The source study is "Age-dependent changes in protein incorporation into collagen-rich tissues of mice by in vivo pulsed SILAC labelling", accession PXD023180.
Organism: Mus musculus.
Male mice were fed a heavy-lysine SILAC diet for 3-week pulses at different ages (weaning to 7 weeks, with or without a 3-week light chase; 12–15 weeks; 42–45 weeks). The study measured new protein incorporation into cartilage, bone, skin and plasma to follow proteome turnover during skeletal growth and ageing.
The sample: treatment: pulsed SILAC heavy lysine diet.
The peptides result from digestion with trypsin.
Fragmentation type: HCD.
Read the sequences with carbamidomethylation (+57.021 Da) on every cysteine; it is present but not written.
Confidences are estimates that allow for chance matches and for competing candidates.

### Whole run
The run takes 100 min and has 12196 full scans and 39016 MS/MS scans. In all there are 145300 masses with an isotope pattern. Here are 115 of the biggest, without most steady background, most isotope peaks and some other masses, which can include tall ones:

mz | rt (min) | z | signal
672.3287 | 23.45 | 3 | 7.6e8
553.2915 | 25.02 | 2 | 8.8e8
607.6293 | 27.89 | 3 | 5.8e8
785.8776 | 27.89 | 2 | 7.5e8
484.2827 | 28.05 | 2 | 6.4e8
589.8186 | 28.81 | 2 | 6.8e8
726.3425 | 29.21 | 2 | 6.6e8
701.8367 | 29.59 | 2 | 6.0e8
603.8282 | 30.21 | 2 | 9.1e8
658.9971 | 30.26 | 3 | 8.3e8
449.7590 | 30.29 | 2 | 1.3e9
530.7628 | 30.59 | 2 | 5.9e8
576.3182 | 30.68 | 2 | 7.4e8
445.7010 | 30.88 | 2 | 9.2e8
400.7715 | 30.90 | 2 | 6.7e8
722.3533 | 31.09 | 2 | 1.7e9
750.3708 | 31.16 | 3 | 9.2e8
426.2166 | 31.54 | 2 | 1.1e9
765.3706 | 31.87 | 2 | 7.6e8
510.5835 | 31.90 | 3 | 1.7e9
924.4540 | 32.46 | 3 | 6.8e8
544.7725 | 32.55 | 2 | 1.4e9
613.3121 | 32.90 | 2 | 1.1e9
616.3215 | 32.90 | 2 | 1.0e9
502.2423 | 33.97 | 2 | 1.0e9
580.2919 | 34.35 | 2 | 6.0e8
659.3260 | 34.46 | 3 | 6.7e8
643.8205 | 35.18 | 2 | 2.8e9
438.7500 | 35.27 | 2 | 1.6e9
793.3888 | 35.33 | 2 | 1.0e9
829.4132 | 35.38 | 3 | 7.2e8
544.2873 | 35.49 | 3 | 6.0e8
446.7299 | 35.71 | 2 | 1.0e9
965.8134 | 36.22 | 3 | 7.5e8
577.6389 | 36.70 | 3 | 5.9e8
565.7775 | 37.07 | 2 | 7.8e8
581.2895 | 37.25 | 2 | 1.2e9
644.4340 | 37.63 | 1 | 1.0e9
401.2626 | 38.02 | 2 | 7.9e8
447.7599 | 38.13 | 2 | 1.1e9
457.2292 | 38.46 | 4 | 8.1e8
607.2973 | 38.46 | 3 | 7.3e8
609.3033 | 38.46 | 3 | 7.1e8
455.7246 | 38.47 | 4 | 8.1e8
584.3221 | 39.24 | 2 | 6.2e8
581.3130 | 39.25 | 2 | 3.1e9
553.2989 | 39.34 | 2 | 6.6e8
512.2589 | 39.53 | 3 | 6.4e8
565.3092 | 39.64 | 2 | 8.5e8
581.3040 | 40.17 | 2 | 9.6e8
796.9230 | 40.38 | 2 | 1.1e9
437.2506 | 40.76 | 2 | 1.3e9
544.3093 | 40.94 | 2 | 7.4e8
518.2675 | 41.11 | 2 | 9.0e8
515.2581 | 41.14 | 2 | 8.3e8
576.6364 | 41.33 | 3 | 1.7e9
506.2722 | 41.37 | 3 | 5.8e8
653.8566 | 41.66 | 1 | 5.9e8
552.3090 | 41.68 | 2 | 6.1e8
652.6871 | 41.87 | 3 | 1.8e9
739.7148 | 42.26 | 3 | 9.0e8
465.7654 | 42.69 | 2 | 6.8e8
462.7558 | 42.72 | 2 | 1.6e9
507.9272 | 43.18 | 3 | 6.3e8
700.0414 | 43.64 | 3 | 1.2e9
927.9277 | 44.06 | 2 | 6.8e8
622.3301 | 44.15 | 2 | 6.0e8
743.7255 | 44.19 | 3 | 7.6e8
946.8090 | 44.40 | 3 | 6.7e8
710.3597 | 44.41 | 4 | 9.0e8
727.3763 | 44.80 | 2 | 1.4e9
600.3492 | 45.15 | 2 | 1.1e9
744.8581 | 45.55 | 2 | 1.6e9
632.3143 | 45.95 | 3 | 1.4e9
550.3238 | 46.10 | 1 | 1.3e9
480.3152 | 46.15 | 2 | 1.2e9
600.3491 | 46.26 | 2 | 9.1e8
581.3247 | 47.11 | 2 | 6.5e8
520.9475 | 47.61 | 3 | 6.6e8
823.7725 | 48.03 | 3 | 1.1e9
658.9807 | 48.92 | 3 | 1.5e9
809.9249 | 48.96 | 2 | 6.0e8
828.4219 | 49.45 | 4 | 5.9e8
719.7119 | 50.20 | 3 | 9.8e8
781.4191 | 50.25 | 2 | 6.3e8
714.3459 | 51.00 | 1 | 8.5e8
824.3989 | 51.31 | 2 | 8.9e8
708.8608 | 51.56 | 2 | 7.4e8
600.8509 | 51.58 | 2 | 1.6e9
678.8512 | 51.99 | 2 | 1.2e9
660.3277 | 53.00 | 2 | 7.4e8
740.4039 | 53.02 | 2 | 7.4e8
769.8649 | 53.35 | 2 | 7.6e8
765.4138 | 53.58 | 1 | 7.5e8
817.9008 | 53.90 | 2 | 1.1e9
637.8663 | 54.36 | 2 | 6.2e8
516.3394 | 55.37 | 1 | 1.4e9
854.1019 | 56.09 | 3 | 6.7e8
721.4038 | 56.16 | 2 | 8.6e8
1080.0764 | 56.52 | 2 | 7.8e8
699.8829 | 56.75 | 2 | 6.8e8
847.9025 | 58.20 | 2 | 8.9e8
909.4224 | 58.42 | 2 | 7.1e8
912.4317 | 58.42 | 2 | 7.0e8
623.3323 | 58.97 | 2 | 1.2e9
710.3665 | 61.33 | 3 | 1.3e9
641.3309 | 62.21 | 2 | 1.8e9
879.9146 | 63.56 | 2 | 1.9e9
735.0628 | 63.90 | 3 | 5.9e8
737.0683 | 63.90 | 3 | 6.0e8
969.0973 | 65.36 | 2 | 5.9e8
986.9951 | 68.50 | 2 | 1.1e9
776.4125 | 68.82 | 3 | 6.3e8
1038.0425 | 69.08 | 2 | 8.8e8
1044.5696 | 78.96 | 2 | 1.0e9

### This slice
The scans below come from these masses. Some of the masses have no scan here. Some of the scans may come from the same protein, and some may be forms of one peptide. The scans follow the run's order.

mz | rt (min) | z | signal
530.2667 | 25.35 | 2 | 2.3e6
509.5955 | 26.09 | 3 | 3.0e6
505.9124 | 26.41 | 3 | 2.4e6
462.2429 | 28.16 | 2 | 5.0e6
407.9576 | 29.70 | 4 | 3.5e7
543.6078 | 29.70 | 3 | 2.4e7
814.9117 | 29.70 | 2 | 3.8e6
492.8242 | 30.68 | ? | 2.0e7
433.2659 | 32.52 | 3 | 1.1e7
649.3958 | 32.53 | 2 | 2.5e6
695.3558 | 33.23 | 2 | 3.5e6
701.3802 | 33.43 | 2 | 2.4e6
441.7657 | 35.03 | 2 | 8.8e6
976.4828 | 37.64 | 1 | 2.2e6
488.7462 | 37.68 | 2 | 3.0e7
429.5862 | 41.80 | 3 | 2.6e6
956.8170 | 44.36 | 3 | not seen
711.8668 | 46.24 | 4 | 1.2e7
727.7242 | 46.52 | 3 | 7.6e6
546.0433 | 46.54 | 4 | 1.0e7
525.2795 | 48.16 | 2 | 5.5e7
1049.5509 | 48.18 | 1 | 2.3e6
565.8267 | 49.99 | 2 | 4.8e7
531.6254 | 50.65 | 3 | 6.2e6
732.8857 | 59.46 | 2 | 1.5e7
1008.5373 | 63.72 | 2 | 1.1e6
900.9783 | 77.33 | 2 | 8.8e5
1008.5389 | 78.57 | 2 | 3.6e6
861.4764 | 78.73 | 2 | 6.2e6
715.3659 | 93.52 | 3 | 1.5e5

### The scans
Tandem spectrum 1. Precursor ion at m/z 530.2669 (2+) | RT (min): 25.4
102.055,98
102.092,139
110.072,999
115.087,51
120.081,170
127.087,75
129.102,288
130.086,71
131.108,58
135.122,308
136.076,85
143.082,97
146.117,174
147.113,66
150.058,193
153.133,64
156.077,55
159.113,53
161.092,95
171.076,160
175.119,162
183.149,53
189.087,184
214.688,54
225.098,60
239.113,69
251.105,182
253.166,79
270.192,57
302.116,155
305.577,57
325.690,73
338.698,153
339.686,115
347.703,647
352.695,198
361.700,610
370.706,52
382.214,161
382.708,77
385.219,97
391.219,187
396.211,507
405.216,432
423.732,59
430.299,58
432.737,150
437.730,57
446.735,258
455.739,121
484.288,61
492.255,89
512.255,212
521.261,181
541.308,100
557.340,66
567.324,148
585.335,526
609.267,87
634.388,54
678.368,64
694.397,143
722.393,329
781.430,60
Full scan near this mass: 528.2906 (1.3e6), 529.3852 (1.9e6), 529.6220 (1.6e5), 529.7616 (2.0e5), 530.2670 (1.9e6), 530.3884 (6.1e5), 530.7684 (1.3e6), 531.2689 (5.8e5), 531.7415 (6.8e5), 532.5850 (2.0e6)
Plausible peptides:
  LRDVTHSTM [firm]
Source protein: Collagen alpha-1(XII) chain (Col12a1, Q60847)
Ion assignments:
150.058	y_1
251.105	y_2
270.192	b_2
385.219	b_3
484.288	b_4
585.335	b_5
722.393	b_6
361.700	b_6++
405.216	b_7++
455.739	b_8++
253.166	b_2-NH3
567.324	b_5-H2O
352.695	b_6-H2O++
396.211	b_7-H2O++
446.735	b_8-H2O++
557.340	a_5
694.397	a_6
521.261	p-H2O++
161.092	int ST-CO
171.076	int ST-H2O
189.087	int ST
225.098	int HS
239.113	int TH
110.072	imm. H

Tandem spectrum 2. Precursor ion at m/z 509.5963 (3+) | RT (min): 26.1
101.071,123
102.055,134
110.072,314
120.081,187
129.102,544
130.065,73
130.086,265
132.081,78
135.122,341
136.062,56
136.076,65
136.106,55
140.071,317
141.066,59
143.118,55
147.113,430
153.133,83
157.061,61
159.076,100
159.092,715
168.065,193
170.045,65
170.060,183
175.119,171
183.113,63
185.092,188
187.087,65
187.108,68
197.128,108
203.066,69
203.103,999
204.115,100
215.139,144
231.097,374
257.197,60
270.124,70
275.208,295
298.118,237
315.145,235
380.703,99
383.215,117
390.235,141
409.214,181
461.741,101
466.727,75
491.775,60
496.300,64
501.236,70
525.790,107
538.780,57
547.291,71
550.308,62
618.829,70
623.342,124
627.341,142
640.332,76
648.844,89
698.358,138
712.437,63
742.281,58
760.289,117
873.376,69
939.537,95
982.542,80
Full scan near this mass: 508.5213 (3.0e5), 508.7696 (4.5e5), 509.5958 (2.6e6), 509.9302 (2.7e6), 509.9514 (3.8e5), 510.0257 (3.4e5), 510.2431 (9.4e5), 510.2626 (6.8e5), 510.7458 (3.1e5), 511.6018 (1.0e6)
Plausible peptides:
  TEWQLNAHR(cit)DKK [speculative]
Source protein: Collagen alpha-1(XII) chain (Col12a1, Q60847), if the peptide is right
Ion assignments:
147.113	y_1
275.208	y_2
390.235	y_3
982.542	y_8
491.775	y_8++
648.844	y_10++
231.097	b_2
129.102	y_1-H2O
130.086	y_1-NH3
257.197	y_2-H2O
187.108	y_3-NH3++
547.291	y_9-NH3++
640.332	y_10-NH3++
203.103	a_2
101.071	imm. Q
102.055	imm. E
110.072	imm. H
159.092	imm. W

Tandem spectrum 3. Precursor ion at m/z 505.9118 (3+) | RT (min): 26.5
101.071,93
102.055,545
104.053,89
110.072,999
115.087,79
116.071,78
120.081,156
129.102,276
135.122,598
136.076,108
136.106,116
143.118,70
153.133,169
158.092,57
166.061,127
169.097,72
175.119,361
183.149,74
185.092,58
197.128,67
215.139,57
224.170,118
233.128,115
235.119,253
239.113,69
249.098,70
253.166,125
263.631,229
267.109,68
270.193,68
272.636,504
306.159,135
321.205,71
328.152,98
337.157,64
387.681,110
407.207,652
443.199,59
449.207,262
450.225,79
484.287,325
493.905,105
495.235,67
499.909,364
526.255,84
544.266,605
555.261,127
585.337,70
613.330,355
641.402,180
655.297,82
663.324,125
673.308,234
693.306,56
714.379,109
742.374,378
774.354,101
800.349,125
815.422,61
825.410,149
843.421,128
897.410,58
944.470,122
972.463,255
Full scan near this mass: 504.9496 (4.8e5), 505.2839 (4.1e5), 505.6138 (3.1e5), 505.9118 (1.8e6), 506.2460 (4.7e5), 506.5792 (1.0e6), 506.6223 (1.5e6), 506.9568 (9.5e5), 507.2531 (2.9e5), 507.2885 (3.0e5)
Plausible peptides:
  LRVDEETEHTMR [firm]
Source protein: Collagen alpha-1(XII) chain (Col12a1, Q60847)
Ion assignments:
175.119	y_1
306.159	y_2
407.207	y_3
544.266	y_4
272.636	y_4++
673.308	y_5
337.157	y_5++
774.354	y_6
387.681	y_6++
270.193	b_2
484.287	b_4
613.330	b_5
742.374	b_6
843.421	b_7
972.463	b_8
555.261	b_9++
158.092	y_1-NH3
526.255	y_4-H2O
263.631	y_4-H2O++
655.297	y_5-H2O
328.152	y_5-H2O++
443.199	y_7-H2O++
693.306	y_11-NH3++
253.166	b_2-NH3
825.410	b_7-H2O
585.337	a_5
714.379	a_6
815.422	a_7
944.470	a_8
499.909	p-H2O+++
239.113	int HT
249.098	int EH-H2O
267.109	int EH
102.055	imm. E
104.053	imm. M
110.072	imm. H

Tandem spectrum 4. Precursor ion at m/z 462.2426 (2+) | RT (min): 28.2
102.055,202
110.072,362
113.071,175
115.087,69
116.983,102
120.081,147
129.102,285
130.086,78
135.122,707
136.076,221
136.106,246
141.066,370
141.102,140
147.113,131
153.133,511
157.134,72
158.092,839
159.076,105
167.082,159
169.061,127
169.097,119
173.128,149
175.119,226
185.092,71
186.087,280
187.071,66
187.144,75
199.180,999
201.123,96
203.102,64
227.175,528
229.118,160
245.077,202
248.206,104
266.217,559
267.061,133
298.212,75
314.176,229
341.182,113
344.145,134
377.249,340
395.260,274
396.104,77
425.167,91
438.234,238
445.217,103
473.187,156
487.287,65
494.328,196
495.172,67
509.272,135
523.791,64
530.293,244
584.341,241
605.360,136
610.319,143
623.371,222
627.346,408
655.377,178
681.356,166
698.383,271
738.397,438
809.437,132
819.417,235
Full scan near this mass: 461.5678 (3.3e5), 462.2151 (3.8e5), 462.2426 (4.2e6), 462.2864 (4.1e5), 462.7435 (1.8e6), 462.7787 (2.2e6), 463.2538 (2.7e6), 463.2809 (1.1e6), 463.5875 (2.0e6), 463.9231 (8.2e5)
Plausible peptides:
  NADEVELK(+6) [firm]
Source protein: Collagen alpha-1(XII) chain (Col12a1, Q60847)
Ion assignments:
153.133	y_1
266.217	y_2
395.260	y_3
494.328	y_4
623.371	y_5
738.397	y_6
809.437	y_7
186.087	b_2
135.122	y_1-H2O
136.106	y_1-NH3
248.206	y_2-H2O
377.249	y_3-H2O
605.360	y_5-H2O
169.061	b_2-NH3
158.092	a_2
344.145	int DEV
473.187	int DEVE
102.055	imm. E

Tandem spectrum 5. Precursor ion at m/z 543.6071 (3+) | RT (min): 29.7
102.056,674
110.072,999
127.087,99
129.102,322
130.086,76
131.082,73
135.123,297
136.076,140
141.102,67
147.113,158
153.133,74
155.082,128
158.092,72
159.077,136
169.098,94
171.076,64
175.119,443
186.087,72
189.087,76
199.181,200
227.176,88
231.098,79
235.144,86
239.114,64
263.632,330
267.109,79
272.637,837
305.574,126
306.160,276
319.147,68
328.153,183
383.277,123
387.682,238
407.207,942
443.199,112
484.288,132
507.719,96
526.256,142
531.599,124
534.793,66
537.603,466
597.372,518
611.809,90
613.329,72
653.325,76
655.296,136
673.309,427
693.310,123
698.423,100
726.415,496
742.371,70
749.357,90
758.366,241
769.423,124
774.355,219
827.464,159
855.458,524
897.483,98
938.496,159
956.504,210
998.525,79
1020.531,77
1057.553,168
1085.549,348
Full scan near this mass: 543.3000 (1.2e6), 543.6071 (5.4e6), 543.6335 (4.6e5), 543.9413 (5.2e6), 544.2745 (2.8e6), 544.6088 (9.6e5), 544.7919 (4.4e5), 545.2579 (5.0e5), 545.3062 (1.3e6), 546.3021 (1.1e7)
Against scan 3, this peptide measures about 113.09 Da heavier. Shared peaks include scan 3's y_1, y_2, y_3, y_4++, y_5, y_6 and y_6++. Moved by the same mass: scan 3's b_2 to 383.277 (b_3 here), b_4 to 597.372 (b_5 here), b_5 to 726.415 (b_6 here), b_6 to 855.458 (b_7 here), b_7 to 956.504 (b_8 here).
Plausible peptides:
  ILRVDEETEHTMR [firm]
Source protein: Collagen alpha-1(XII) chain (Col12a1, Q60847)
Ion assignments:
175.119	y_1
306.160	y_2
407.207	y_3
272.637	y_4++
673.309	y_5
774.355	y_6
387.682	y_6++
758.366	y_12++
227.176	b_2
383.277	b_3
597.372	b_5
726.415	b_6
855.458	b_7
956.504	b_8
1085.549	b_9
611.809	b_10++
158.092	y_1-NH3
526.256	y_4-H2O
263.632	y_4-H2O++
655.296	y_5-H2O
328.153	y_5-H2O++
443.199	y_7-H2O++
507.719	y_8-H2O++
693.310	y_11-NH3++
749.357	y_12-H2O++
938.496	b_8-H2O
653.325	b_11-H2O++
199.181	a_2
698.423	a_6
827.464	a_7
1057.553	a_9
537.603	p-H2O+++
231.098	int ET
239.114	int HT
267.109	int EH
484.288	int LRVD
102.056	imm. E
110.072	imm. H

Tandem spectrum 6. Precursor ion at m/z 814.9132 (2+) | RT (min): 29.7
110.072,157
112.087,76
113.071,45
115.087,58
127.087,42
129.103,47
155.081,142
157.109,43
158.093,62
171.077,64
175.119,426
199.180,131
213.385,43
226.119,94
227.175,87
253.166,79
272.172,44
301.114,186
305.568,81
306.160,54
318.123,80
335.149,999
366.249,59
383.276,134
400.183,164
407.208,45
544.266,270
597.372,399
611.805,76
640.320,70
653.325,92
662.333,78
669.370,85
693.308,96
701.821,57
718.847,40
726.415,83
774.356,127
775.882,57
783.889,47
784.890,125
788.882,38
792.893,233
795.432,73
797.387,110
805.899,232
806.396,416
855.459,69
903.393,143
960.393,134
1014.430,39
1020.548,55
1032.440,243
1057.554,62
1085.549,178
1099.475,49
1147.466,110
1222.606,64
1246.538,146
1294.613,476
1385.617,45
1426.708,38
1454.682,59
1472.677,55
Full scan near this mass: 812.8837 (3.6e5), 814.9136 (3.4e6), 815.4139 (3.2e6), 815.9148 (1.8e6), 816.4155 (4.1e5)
Same neutral mass as scan 5, at another charge and at about the same time. Shared peaks include scan 5's b_6, b_7, b_9, b_10++, y_1, y_2, y_3 and y_6.
Plausible peptides:
  ILRVDEETEHTMR [good]
Source protein: Collagen alpha-1(XII) chain (Col12a1, Q60847)
Ion assignments:
175.119	y_1
306.160	y_2
407.208	y_3
544.266	y_4
774.356	y_6
903.393	y_7
1032.440	y_8
1147.466	y_9
1246.538	y_10
701.821	y_11++
227.175	b_2
383.276	b_3
597.372	b_5
726.415	b_6
855.459	b_7
1085.549	b_9
1222.606	b_10
611.805	b_10++
662.333	b_11++
1454.682	b_12
157.109	y_1-H2O
158.093	y_1-NH3
1014.430	y_8-H2O
1385.617	y_11-NH3
693.308	y_11-NH3++
366.249	b_3-NH3
653.325	b_11-H2O++
718.847	b_12-H2O++
199.180	a_2
1057.554	a_9
1426.708	a_12
805.899	p-H2O++
806.396	p-NH3++
110.072	imm. H
112.087	imm. R-NH3

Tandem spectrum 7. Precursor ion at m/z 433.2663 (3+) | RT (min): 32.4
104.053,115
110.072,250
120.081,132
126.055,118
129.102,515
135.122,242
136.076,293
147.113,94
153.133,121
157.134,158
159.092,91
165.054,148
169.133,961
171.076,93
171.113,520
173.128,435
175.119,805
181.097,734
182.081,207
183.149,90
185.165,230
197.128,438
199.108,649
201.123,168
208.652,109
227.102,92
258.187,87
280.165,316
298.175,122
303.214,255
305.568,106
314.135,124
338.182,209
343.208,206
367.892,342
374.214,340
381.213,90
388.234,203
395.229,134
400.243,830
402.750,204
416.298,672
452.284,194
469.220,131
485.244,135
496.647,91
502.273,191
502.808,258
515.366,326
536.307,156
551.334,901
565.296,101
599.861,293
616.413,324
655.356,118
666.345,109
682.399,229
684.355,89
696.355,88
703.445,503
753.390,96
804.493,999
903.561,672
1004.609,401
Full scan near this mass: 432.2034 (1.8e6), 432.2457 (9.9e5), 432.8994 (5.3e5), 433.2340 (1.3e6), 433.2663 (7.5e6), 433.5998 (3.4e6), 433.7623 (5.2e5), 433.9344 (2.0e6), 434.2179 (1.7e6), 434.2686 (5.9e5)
Plausible peptides:
  VPPTVTSTVLKR [firm]
Source protein: Collagen alpha-1(XII) chain (Col12a1, Q60847)
Ion assignments:
175.119	y_1
303.214	y_2
416.298	y_3
208.652	y_3++
515.366	y_4
258.187	y_4++
616.413	y_5
703.445	y_6
804.493	y_7
402.750	y_7++
903.561	y_8
452.284	y_8++
1004.609	y_9
502.808	y_9++
551.334	y_10++
367.892	y_10+++
599.861	y_11++
400.243	y_11+++
197.128	b_2
395.229	b_4
169.133	a_2
171.113	int PT-CO
173.128	int TV-CO
181.097	int PT-H2O
199.108	int PT
201.123	int TV
280.165	int PTV-H2O
298.175	int PTV

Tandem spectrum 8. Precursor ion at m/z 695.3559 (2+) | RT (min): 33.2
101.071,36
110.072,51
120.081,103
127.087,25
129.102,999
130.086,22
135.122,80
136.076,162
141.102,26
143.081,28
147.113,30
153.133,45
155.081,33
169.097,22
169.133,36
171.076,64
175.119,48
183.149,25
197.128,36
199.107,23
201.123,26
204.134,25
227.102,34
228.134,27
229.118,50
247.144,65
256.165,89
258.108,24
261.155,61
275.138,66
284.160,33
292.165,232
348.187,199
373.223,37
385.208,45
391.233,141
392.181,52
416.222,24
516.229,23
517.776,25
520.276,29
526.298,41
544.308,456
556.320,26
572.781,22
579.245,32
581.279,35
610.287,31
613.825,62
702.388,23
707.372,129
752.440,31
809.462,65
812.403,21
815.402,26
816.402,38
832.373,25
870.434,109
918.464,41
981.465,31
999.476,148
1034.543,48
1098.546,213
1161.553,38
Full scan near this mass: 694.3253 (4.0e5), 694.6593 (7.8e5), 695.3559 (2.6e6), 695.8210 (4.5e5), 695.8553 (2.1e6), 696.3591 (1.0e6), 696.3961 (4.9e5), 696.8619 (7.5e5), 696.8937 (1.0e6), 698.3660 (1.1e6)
Plausible peptides:
  YKVEYYPVSGGK [firm]
Source protein: Collagen alpha-1(XII) chain (Col12a1, Q60847)
Ion assignments:
147.113	y_1
204.134	y_2
261.155	y_3
348.187	y_4
544.308	y_6
707.372	y_7
870.434	y_8
999.476	y_9
1098.546	y_10
613.825	y_11++
292.165	b_2
391.233	b_3
520.276	b_4
129.102	y_1-H2O
130.086	y_1-NH3
526.298	y_6-H2O
981.465	y_9-H2O
275.138	b_2-NH3
373.223	b_3-H2O
169.133	int PV-CO
197.128	int PV
201.123	int VE-CO
229.118	int VE
284.160	int PVS
392.181	int VEY
136.076	imm. Y

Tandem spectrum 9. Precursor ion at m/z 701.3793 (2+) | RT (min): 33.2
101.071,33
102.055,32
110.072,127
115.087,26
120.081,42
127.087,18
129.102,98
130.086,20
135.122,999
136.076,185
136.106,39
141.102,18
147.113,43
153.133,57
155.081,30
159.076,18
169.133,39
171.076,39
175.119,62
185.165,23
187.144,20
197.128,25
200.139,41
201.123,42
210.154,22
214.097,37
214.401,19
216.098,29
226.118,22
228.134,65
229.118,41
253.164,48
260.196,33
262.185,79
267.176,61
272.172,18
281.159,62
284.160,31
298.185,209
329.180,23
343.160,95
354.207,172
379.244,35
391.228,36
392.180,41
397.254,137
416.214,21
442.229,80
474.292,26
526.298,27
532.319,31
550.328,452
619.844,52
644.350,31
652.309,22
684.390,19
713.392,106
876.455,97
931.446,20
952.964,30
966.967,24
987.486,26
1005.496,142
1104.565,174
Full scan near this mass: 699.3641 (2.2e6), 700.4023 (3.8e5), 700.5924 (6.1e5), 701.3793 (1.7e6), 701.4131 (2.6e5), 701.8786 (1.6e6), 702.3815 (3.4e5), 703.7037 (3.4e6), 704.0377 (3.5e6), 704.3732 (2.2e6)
Plausible peptides:
  YK(+6)VEYYPVSGGK(+6) [firm]
Source protein: Collagen alpha-1(XII) chain (Col12a1, Q60847)
Ion assignments:
153.133	y_1
210.154	y_2
267.176	y_3
354.207	y_4
550.328	y_6
713.392	y_7
876.455	y_8
1005.496	y_9
1104.565	y_10
619.844	y_11++
298.185	b_2
397.254	b_3
526.298	b_4
135.122	y_1-H2O
136.106	y_1-NH3
532.319	y_6-H2O
987.486	y_9-H2O
281.159	b_2-NH3
379.244	b_3-H2O
169.133	int PV-CO
197.128	int PV
201.123	int VE-CO
229.118	int VE
284.160	int PVS
392.180	int VEY
102.055	imm. E
136.076	imm. Y

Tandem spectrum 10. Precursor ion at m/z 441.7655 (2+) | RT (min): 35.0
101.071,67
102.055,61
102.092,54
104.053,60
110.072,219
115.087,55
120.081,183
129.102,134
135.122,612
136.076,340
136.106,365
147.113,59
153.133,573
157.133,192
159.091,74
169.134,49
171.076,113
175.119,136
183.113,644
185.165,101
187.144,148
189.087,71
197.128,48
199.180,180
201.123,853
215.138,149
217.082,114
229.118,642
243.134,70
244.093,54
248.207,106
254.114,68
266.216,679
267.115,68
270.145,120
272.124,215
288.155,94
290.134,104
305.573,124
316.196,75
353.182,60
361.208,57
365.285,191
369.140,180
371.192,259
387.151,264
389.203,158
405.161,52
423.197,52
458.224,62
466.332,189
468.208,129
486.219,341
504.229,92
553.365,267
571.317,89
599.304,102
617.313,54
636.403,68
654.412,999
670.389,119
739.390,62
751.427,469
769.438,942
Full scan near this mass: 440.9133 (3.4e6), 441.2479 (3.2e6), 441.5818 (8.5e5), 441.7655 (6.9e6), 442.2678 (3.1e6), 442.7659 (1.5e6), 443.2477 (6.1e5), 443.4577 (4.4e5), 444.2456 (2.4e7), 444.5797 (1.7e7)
Plausible peptides:
  LDTSTVLK(+6) [firm]
Source protein: Collagen alpha-1(XII) chain (Col12a1, Q60847)
Ion assignments:
153.133	y_1
266.216	y_2
365.285	y_3
466.332	y_4
553.365	y_5
654.412	y_6
769.438	y_7
229.118	b_2
617.313	b_6
135.122	y_1-H2O
136.106	y_1-NH3
248.207	y_2-H2O
636.403	y_6-H2O
751.427	y_7-H2O
599.304	b_6-H2O
201.123	a_2
171.076	int TS-H2O
189.087	int TS
217.082	int DT
270.145	int STV-H2O
272.124	int TST-H2O
288.155	int STV
290.134	int TST
389.203	int TSTV
405.161	int DTST

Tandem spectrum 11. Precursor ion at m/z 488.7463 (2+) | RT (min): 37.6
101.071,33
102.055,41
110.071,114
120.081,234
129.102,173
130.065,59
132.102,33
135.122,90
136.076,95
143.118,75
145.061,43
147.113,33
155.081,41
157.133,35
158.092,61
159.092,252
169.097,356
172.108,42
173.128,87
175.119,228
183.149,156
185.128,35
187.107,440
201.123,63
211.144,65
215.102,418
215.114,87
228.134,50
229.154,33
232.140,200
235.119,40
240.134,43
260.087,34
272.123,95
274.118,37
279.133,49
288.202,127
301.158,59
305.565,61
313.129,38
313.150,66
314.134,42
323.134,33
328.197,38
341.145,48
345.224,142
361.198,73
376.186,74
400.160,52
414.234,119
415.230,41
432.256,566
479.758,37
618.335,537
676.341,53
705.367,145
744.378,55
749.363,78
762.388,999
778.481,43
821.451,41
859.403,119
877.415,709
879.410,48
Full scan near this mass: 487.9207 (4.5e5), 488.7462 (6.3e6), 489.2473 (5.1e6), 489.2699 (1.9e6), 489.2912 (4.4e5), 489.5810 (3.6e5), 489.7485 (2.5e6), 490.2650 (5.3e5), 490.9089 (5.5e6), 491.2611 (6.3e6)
Plausible peptides:
  VDGSWSIGR [firm]
Source protein: Collagen alpha-1(XII) chain (Col12a1, Q60847) (or a close relative)
Ion assignments:
175.119	y_1
232.140	y_2
345.224	y_3
432.256	y_4
618.335	y_5
705.367	y_6
762.388	y_7
877.415	y_8
215.102	b_2
272.123	b_3
158.092	y_1-NH3
215.114	y_2-NH3
328.197	y_3-NH3
415.230	y_4-NH3
301.158	y_5-NH3++
744.378	y_7-H2O
859.403	y_8-H2O
341.145	b_4-H2O
187.107	a_2
145.061	int GS
173.128	int SI-CO
201.123	int SI
260.087	int DGS
274.118	int SW
159.092	imm. W

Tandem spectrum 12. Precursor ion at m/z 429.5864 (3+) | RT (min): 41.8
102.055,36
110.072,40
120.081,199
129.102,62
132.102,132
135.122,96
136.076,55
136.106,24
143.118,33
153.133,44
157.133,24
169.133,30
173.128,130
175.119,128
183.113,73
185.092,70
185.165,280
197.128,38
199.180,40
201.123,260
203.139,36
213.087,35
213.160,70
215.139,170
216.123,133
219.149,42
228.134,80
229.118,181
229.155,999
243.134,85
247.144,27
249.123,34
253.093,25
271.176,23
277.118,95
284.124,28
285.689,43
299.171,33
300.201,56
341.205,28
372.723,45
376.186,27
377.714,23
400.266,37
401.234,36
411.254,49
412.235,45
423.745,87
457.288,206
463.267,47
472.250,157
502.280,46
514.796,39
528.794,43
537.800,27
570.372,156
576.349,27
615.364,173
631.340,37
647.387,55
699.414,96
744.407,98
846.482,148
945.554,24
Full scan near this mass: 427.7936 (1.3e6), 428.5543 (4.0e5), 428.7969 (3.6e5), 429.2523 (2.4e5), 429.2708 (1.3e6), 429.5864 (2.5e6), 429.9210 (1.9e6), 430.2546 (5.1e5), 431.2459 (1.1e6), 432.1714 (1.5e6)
Plausible peptides:
  IVEVFEIGPKR [firm]
Source protein: Collagen alpha-1(XII) chain (Col12a1, Q60847)
Ion assignments:
175.119	y_1
400.266	y_3
457.288	y_4
570.372	y_5
285.689	y_5++
699.414	y_6
846.482	y_7
423.745	y_7++
945.554	y_8
537.800	y_9++
213.160	b_2
341.205	y_6-H2O++
528.794	y_9-H2O++
185.165	a_2
376.186	int EVF
102.055	imm. E
120.081	imm. F

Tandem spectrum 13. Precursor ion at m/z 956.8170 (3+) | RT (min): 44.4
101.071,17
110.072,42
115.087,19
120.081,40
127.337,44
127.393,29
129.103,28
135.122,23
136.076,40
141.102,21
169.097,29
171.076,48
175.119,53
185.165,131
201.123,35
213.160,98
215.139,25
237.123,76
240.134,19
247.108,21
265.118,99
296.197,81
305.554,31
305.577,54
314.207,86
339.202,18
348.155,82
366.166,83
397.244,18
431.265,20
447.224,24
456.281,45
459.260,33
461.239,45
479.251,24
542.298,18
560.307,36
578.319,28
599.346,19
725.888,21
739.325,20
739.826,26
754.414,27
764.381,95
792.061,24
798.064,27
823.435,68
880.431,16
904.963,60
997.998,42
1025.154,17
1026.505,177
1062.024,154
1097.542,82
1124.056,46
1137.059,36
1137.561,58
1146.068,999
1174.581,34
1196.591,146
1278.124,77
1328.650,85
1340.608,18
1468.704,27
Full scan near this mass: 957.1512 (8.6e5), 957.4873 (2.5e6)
Plausible peptides:
  LVTYTPAAGGETQEVTVRGDTTTTMLR [good]
Source protein: Collagen alpha-1(XII) chain (Col12a1, Q60847)
Ion assignments:
175.119	y_1
823.435	y_7
725.888	y_13++
904.963	y_16++
997.998	y_18++
1026.505	y_19++
1062.024	y_20++
1097.542	y_21++
1146.068	y_22++
1196.591	y_23++
1278.124	y_24++
1328.650	y_25++
213.160	b_2
314.207	b_3
578.319	b_5
1137.059	y_22-H2O++
1137.561	y_22-NH3++
296.197	b_3-H2O
459.260	b_4-H2O
560.307	b_5-H2O
185.165	a_2
141.102	int PA-CO
169.097	int PA
201.123	int VT
237.123	int TY-CO
240.134	int PAA
247.108	int TY-H2O
265.118	int TY
348.155	int TYT-H2O
366.166	int TYT
447.224	int TTML
101.071	imm. Q
136.076	imm. Y

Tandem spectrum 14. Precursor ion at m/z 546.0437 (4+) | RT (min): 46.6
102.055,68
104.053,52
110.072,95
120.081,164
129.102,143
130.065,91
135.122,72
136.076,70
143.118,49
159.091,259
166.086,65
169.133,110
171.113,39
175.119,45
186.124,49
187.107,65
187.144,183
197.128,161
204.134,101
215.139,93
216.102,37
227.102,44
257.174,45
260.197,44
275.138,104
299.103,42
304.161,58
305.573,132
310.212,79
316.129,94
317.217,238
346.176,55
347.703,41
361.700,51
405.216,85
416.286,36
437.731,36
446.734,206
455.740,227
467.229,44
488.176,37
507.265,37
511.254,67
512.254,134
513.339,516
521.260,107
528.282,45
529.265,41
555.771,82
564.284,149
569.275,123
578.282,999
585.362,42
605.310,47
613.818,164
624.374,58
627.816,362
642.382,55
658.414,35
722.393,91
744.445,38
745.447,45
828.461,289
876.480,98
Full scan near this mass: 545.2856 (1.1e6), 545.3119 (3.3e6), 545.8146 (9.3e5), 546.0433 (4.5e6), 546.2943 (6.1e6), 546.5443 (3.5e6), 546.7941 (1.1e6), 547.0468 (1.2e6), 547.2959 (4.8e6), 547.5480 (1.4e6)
Relative to scan 1, the neutral mass is about 1121.63 Da heavier. Recurring here: that scan's b_6, b_6++, b_7++ and b_8++.
Plausible peptides:
  LRDVTHSTMNVVWEPVLGK [firm]
Source protein: Collagen alpha-1(XII) chain (Col12a1, Q60847)
Ion assignments:
204.134	y_2
317.217	y_3
416.286	y_4
513.339	y_5
257.174	y_5++
642.382	y_6
828.461	y_7
722.393	b_6
361.700	b_6++
405.216	b_7++
455.740	b_8++
304.161	b_8+++
521.260	b_9++
578.282	b_10++
627.816	b_11++
129.102	y_1-H2O
186.124	y_2-H2O
187.107	y_2-NH3
624.374	y_6-H2O
446.734	b_8-H2O++
512.254	b_9-H2O++
569.275	b_10-H2O++
143.118	int LG-CO
169.133	int PV-CO
171.113	int LG
197.128	int PV
227.102	int EP
310.212	int PVL
316.129	int WE
102.055	imm. E
104.053	imm. M
110.072	imm. H
159.091	imm. W

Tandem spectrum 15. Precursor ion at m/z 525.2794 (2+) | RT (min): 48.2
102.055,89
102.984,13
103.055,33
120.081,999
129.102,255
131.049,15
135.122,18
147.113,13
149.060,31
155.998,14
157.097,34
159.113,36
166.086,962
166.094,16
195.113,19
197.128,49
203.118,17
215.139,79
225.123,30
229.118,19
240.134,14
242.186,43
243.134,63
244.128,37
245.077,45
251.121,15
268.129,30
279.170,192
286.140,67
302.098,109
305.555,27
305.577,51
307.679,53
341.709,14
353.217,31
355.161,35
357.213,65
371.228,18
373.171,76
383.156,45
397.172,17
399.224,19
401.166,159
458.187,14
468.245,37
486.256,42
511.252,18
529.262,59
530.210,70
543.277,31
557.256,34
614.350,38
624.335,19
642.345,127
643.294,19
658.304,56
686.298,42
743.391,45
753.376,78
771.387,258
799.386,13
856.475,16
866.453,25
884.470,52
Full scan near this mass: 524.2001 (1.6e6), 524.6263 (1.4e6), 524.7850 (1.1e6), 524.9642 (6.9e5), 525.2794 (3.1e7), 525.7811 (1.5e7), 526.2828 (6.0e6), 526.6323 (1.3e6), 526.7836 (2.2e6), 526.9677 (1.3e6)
Plausible peptides:
  LKDEGVELF [firm]
Source protein: Collagen alpha-1(XII) chain (Col12a1, Q60847)
Ion assignments:
166.086	y_1
279.170	y_2
242.186	b_2
357.213	b_3
486.256	b_4
543.277	b_5
642.345	b_6
771.387	b_7
884.470	b_8
468.245	b_4-H2O
624.335	b_6-H2O
753.376	b_7-H2O
866.453	b_8-H2O
614.350	a_6
743.391	a_7
856.475	a_8
129.102	int GV-CO
157.097	int GV
215.139	int EL-CO
225.123	int EL-H2O
229.118	int VE
243.134	int EL
244.128	int KD
245.077	int DE
268.129	int EGV-H2O
286.140	int EGV
302.098	int DEG
355.161	int KDE-H2O
373.171	int KDE
399.224	int GVEL
401.166	int DEGV
102.055	imm. E
120.081	imm. F

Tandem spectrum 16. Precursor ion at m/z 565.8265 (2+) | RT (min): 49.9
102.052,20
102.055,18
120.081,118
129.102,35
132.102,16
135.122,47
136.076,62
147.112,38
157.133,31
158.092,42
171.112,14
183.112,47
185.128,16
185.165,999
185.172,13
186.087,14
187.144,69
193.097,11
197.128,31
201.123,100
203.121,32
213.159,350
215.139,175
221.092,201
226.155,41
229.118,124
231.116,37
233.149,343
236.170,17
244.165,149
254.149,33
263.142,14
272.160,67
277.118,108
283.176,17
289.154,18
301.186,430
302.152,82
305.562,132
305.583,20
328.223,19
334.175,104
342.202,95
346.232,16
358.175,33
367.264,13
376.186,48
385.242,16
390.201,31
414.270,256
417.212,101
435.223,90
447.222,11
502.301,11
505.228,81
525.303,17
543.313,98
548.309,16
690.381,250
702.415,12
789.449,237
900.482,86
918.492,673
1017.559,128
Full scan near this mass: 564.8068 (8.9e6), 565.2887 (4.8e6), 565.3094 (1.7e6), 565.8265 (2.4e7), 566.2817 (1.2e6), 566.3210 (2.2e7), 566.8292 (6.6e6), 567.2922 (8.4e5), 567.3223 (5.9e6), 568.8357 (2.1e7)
Relative to scan 12, this peptide measures about 156.10 Da lighter. Recurring here: scan 12's b_2. Moved by the same mass: that scan's y_3 to 244.165 (y_2 here), y_4 to 301.186 (y_3 here), y_5 to 414.270 (y_4 here), y_6 to 543.313 (y_5 here), y_7 to 690.381 (y_6 here).
Plausible peptides:
  IVEVFEIGPK [firm]
Source protein: Collagen alpha-1(XII) chain (Col12a1, Q60847)
Ion assignments:
147.112	y_1
244.165	y_2
301.186	y_3
414.270	y_4
543.313	y_5
272.160	y_5++
690.381	y_6
789.449	y_7
918.492	y_8
1017.559	y_9
213.159	b_2
342.202	b_3
129.102	y_1-H2O
226.155	y_2-H2O
283.176	y_3-H2O
525.303	y_5-H2O
900.482	y_8-H2O
185.165	a_2
171.112	int IG
201.123	int VE-CO
229.118	int VE
277.118	int FE
358.175	int EVF-H2O
376.186	int EVF
390.201	int FEI
447.222	int FEIG
505.228	int EVFE
102.055	imm. E
120.081	imm. F

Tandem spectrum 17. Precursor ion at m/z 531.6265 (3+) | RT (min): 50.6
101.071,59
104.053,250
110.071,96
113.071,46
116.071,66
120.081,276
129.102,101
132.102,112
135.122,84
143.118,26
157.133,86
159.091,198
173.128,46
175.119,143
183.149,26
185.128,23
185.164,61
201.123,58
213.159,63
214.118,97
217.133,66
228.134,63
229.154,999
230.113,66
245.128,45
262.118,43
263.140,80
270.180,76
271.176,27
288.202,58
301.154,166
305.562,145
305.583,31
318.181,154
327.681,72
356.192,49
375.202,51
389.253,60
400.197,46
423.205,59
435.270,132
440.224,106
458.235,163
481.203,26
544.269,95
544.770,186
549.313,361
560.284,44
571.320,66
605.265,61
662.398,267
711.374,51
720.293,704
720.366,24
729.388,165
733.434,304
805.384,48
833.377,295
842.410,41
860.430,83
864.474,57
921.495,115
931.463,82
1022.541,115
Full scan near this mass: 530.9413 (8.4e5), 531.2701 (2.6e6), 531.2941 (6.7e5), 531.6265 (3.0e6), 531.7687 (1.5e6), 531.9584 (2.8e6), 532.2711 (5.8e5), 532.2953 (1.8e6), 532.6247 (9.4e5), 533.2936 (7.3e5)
Plausible peptides:
  KGGNTLTGMALNFIR [firm]
Source protein: Collagen alpha-1(XII) chain (Col12a1, Q60847)
Ion assignments:
175.119	y_1
288.202	y_2
435.270	y_3
549.313	y_4
662.398	y_5
733.434	y_6
864.474	y_7
921.495	y_8
1022.541	y_9
458.235	b_5
571.320	b_6
729.388	b_8
860.430	b_9
931.463	b_10
271.176	y_2-NH3
113.071	b_3-H2O++
440.224	b_5-H2O
327.681	b_7-H2O++
711.374	b_8-H2O
356.192	b_8-H2O++
842.410	b_9-H2O
375.202	int LNF
104.053	imm. M
120.081	imm. F

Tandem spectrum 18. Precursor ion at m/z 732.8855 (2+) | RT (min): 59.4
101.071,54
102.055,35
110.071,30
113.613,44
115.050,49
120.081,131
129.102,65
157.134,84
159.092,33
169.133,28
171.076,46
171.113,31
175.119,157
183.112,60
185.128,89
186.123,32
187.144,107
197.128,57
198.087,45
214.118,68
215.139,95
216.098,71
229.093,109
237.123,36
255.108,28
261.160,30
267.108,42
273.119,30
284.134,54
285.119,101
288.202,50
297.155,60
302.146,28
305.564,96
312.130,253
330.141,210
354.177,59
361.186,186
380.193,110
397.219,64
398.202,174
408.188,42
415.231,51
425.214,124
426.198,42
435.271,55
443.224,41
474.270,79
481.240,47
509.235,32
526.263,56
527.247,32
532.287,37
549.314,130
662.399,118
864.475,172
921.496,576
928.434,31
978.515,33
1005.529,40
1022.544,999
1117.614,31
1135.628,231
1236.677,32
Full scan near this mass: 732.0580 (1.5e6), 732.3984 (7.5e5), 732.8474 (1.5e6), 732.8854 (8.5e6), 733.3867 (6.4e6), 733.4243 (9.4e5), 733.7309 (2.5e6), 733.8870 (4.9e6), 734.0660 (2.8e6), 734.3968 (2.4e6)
Compared with scan 17, the neutral mass is about 128.10 Da lighter. Recurring here: scan 17's y_1, y_2, y_3, y_4, y_5, y_7, y_8 and y_9. Shifted by that mass: scan 17's b_5 to 330.141 (b_4 here), b_6 to 443.224 (b_5 here).
Plausible peptides:
  GGNTLTGMALNFIR [firm]
Source protein: Collagen alpha-1(XII) chain (Col12a1, Q60847)
Ion assignments:
175.119	y_1
288.202	y_2
435.271	y_3
549.314	y_4
662.399	y_5
864.475	y_7
921.496	y_8
1022.544	y_9
1135.628	y_10
1236.677	y_11
115.050	b_2
229.093	b_3
330.141	b_4
443.224	b_5
532.287	y_4-NH3
1117.614	y_10-H2O
312.130	b_4-H2O
425.214	b_5-H2O
426.198	b_5-NH3
526.263	b_6-H2O
527.247	b_6-NH3
302.146	a_4
415.231	a_5
157.134	int AL-CO
185.128	int AL
187.144	int TL-CO
197.128	int TL-H2O
198.087	int NT-H2O
215.139	int TL
216.098	int NT
255.108	int GNT-H2O
261.160	int FI
273.119	int GNT
120.081	imm. F

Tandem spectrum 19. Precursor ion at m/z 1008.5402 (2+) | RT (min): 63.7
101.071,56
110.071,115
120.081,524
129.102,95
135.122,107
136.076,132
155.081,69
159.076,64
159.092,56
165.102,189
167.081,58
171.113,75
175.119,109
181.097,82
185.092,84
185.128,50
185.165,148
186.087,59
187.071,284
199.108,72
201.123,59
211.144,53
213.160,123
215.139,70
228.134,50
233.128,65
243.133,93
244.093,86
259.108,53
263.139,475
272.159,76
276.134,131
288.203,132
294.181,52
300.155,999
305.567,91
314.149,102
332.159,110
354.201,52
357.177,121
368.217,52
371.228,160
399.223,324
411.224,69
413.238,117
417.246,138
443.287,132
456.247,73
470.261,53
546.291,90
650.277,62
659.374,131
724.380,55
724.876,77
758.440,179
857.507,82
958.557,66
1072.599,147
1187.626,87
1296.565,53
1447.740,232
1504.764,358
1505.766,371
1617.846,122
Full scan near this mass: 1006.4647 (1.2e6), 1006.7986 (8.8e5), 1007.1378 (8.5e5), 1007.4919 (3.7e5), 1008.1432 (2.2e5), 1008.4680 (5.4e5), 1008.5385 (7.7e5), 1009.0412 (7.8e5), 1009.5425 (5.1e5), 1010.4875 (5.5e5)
Plausible peptides:
  GELVLGPYDNTVVLEELR [firm]
Source protein: Collagen alpha-1(XII) chain (Col12a1, Q60847)
Ion assignments:
175.119	y_1
288.203	y_2
417.246	y_3
546.291	y_4
659.374	y_5
758.440	y_6
857.507	y_7
958.557	y_8
1072.599	y_9
1187.626	y_10
1447.740	y_12
724.380	y_12++
1504.764	y_13
1617.846	y_14
187.071	b_2
300.155	b_3
399.223	b_4
159.076	a_2
272.159	a_3
371.228	a_4
155.081	int GP
171.113	int LG
185.165	int LV-CO
201.123	int TV
213.160	int LV
215.139	int EL-CO
243.133	int EL
136.076	imm. Y
724.876	y_12++ 13C
1505.766	y_13 13C

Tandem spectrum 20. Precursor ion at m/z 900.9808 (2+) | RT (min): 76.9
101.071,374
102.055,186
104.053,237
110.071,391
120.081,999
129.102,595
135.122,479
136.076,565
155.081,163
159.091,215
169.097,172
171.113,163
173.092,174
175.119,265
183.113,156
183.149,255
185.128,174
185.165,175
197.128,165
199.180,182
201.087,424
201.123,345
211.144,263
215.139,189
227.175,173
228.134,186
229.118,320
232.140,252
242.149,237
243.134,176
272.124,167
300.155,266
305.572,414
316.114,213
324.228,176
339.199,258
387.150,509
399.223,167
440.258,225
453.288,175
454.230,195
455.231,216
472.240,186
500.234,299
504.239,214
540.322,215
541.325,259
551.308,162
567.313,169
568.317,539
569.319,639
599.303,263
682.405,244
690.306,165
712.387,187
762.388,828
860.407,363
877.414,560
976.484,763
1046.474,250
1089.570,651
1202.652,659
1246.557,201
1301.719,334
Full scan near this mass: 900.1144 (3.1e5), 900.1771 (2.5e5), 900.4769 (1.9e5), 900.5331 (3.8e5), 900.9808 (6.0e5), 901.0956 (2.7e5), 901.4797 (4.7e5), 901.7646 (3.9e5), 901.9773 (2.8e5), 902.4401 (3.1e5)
Compared with scan 11, this peptide measures about 824.47 Da heavier. Shared peaks include scan 11's y_1, y_2, y_7 and y_8.
Plausible peptides:
  AEADIVLLVDGSWSIGR [firm]
Source protein: Collagen alpha-1(XII) chain (Col12a1, Q60847)
Ion assignments:
175.119	y_1
232.140	y_2
762.388	y_7
877.414	y_8
976.484	y_9
1089.570	y_10
1202.652	y_11
1301.719	y_12
201.087	b_2
272.124	b_3
387.150	b_4
500.234	b_5
599.303	b_6
712.387	b_7
173.092	a_2
472.240	a_5
300.155	int ADI
316.114	int EAD
399.223	int ADIV
102.055	imm. E
159.091	imm. W

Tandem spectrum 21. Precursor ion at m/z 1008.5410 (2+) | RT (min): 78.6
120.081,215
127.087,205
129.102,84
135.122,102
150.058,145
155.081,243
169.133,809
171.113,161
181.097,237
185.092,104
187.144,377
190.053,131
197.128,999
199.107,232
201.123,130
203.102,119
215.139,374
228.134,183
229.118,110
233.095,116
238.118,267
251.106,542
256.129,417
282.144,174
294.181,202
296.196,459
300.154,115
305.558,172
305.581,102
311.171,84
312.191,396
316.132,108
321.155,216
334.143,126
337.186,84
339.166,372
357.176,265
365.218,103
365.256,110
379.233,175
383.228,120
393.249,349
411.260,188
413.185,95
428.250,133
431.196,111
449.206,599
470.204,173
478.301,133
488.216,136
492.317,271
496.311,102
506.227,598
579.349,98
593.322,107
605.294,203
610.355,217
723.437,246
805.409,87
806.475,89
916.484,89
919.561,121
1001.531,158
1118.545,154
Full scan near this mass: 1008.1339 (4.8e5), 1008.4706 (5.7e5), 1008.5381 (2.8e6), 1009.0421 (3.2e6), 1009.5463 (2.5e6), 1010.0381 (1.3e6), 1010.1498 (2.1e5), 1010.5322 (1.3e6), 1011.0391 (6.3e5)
Plausible peptides:
  TLPVPVVSLNIYDVGPTTM [good]
Source protein: Collagen alpha-1(XII) chain (Col12a1, Q60847)
Ion assignments:
150.058	y_1
251.106	y_2
449.206	y_4
506.227	y_5
605.294	y_6
215.139	b_2
312.191	b_3
411.260	b_4
233.095	y_2-H2O
334.143	y_3-H2O
431.196	y_4-H2O
488.216	y_5-H2O
197.128	b_2-H2O
294.181	b_3-H2O
393.249	b_4-H2O
187.144	a_2
238.118	int GPT-H2O
256.129	int GPT
282.144	int PTT-H2O
296.196	int VPV
300.154	int PTT
357.176	int GPTT
383.228	int PVVS
428.250	int SLNI
492.317	int PVPVV
496.311	int PVVSL
579.349	int PVPVVS
610.355	int PVVSLN

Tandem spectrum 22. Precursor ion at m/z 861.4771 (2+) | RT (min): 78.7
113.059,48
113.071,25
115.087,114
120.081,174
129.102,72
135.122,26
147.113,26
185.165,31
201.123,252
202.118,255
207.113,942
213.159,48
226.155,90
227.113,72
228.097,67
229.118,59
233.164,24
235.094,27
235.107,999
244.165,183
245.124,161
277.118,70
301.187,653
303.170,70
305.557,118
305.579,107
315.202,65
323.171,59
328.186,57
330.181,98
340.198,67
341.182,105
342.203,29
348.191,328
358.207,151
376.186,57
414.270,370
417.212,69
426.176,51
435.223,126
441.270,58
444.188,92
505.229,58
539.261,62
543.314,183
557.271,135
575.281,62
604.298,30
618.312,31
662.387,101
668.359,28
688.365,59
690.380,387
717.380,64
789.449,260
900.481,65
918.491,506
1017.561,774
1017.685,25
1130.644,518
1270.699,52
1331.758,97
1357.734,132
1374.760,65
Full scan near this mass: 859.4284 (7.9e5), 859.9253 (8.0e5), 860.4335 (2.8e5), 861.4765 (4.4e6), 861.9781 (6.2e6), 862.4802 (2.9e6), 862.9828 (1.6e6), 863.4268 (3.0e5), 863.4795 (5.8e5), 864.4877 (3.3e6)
Relative to scan 16, this peptide measures about 591.30 Da heavier. Recurring here: that scan's y_2, y_3, y_4, y_5, y_6, y_7, y_8 and y_9.
Plausible peptides:
  SFISR(cit)IVEVFEIGPK [good]
Source protein: Collagen alpha-1(XII) chain (Col12a1, Q60847)
Ion assignments:
147.113	y_1
244.165	y_2
301.187	y_3
414.270	y_4
543.314	y_5
690.380	y_6
789.449	y_7
918.491	y_8
1017.561	y_9
1130.644	y_10
1374.760	y_12
235.107	b_2
348.191	b_3
435.223	b_4
129.102	y_1-H2O
226.155	y_2-H2O
900.481	y_8-H2O
1270.699	y_11-NH3
1357.734	y_12-NH3
330.181	b_3-H2O
417.212	b_4-H2O
575.281	b_5-NH3
688.365	b_6-NH3
207.113	a_2
185.165	int IV-CO
201.123	int IS
213.159	int IV
227.113	int SR(cit)-H2O
229.118	int VE
245.124	int SR(cit)
277.118	int FE
328.186	int VEV
340.198	int ISR(cit)-H2O
342.203	int IVE
358.207	int ISR(cit)
376.186	int EVF
441.270	int IVEV
505.229	int EVFE
120.081	imm. F

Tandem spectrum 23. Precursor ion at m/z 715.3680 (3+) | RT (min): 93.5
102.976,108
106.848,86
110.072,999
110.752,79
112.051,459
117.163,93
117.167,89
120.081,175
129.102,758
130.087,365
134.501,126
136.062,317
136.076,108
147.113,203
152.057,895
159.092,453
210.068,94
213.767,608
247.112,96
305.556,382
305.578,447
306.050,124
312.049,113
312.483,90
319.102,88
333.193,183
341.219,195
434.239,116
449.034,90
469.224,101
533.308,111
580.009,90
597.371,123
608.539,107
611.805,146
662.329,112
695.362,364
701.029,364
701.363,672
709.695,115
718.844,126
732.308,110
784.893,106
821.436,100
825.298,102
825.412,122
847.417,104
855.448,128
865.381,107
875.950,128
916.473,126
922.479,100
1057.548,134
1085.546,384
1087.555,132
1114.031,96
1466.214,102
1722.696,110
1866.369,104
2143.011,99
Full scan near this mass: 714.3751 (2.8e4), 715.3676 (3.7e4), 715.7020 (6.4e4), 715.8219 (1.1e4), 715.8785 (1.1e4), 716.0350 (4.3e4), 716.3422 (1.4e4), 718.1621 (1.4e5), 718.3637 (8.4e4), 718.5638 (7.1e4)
Plausible peptides:
  ILRVDEETEHTMRVTWK with an M+1 precursor [firm]
Source protein: Collagen alpha-1(XII) chain (Col12a1, Q60847)
Ion assignments:
147.113	y_1
333.193	y_2
434.239	y_3
533.308	y_4
597.371	b_5
855.448	b_7
1085.546	b_9
611.805	b_10++
662.329	b_11++
129.102	y_1-H2O
130.087	y_1-NH3
718.844	b_12-H2O++
1057.548	a_9
110.072	imm. H
159.092	imm. W

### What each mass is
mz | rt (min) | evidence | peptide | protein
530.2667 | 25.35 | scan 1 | LRDVTHSTM | Col12a1
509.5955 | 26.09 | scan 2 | TEWQLNAHR(cit)DKK (only a guess) | Col12a1, if the peptide is right
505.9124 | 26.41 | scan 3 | LRVDEETEHTMR | Col12a1
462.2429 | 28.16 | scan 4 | NADEVELK(+6) | Col12a1
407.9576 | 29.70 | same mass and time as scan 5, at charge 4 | ILRVDEETEHTMR | Col12a1
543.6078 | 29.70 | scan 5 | ILRVDEETEHTMR | Col12a1
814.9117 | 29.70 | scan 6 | ILRVDEETEHTMR | Col12a1
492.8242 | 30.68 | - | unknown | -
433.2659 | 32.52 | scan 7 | VPPTVTSTVLKR | Col12a1
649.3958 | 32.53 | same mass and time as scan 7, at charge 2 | VPPTVTSTVLKR | Col12a1
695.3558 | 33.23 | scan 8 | YKVEYYPVSGGK | Col12a1
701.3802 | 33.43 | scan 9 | YK(+6)VEYYPVSGGK(+6) | Col12a1
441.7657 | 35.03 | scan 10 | LDTSTVLK(+6) | Col12a1
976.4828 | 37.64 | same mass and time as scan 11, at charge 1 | VDGSWSIGR | Col12a1 (or a close relative)
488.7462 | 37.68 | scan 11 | VDGSWSIGR | Col12a1 (or a close relative)
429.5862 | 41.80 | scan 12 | IVEVFEIGPKR | Col12a1
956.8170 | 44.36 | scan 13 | LVTYTPAAGGETQEVTVRGDTTTTMLR | Col12a1
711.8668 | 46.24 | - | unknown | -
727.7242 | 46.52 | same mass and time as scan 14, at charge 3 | LRDVTHSTMNVVWEPVLGK | Col12a1
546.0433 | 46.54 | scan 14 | LRDVTHSTMNVVWEPVLGK | Col12a1
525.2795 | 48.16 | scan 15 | LKDEGVELF | Col12a1
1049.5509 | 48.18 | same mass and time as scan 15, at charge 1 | LKDEGVELF | Col12a1
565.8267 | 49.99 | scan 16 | IVEVFEIGPK | Col12a1
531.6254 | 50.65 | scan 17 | KGGNTLTGMALNFIR | Col12a1
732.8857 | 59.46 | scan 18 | GGNTLTGMALNFIR | Col12a1
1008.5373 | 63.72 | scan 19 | GELVLGPYDNTVVLEELR | Col12a1
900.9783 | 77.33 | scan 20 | AEADIVLLVDGSWSIGR | Col12a1
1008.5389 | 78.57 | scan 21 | TLPVPVVSLNIYDVGPTTM | Col12a1
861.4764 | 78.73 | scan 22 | SFISR(cit)IVEVFEIGPK | Col12a1
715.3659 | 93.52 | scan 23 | ILRVDEETEHTMRVTWK with an M+1 precursor | Col12a1

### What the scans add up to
- Scans 1, 3, 4, 5, 6, 7, 8, 9, 10, 11, 12, 13, 14, 15, 16, 17, 18, 19, 20, 21, 22 and 23: 20 peptides of Collagen alpha-1(XII) chain (Col12a1, Q60847). These scans cover residues 845-871, 1001-1017, 1043-1054, 1131-1148, 1196-1212, 1220-1235, 1272-1286, 1323-1331, 1337-1344, 1415-1426, 1435-1442, 1472-1490 and 1574-1592 of its 3120 residues. 1 of the peptides could also come from a close relative. Scan 2 may belong here too.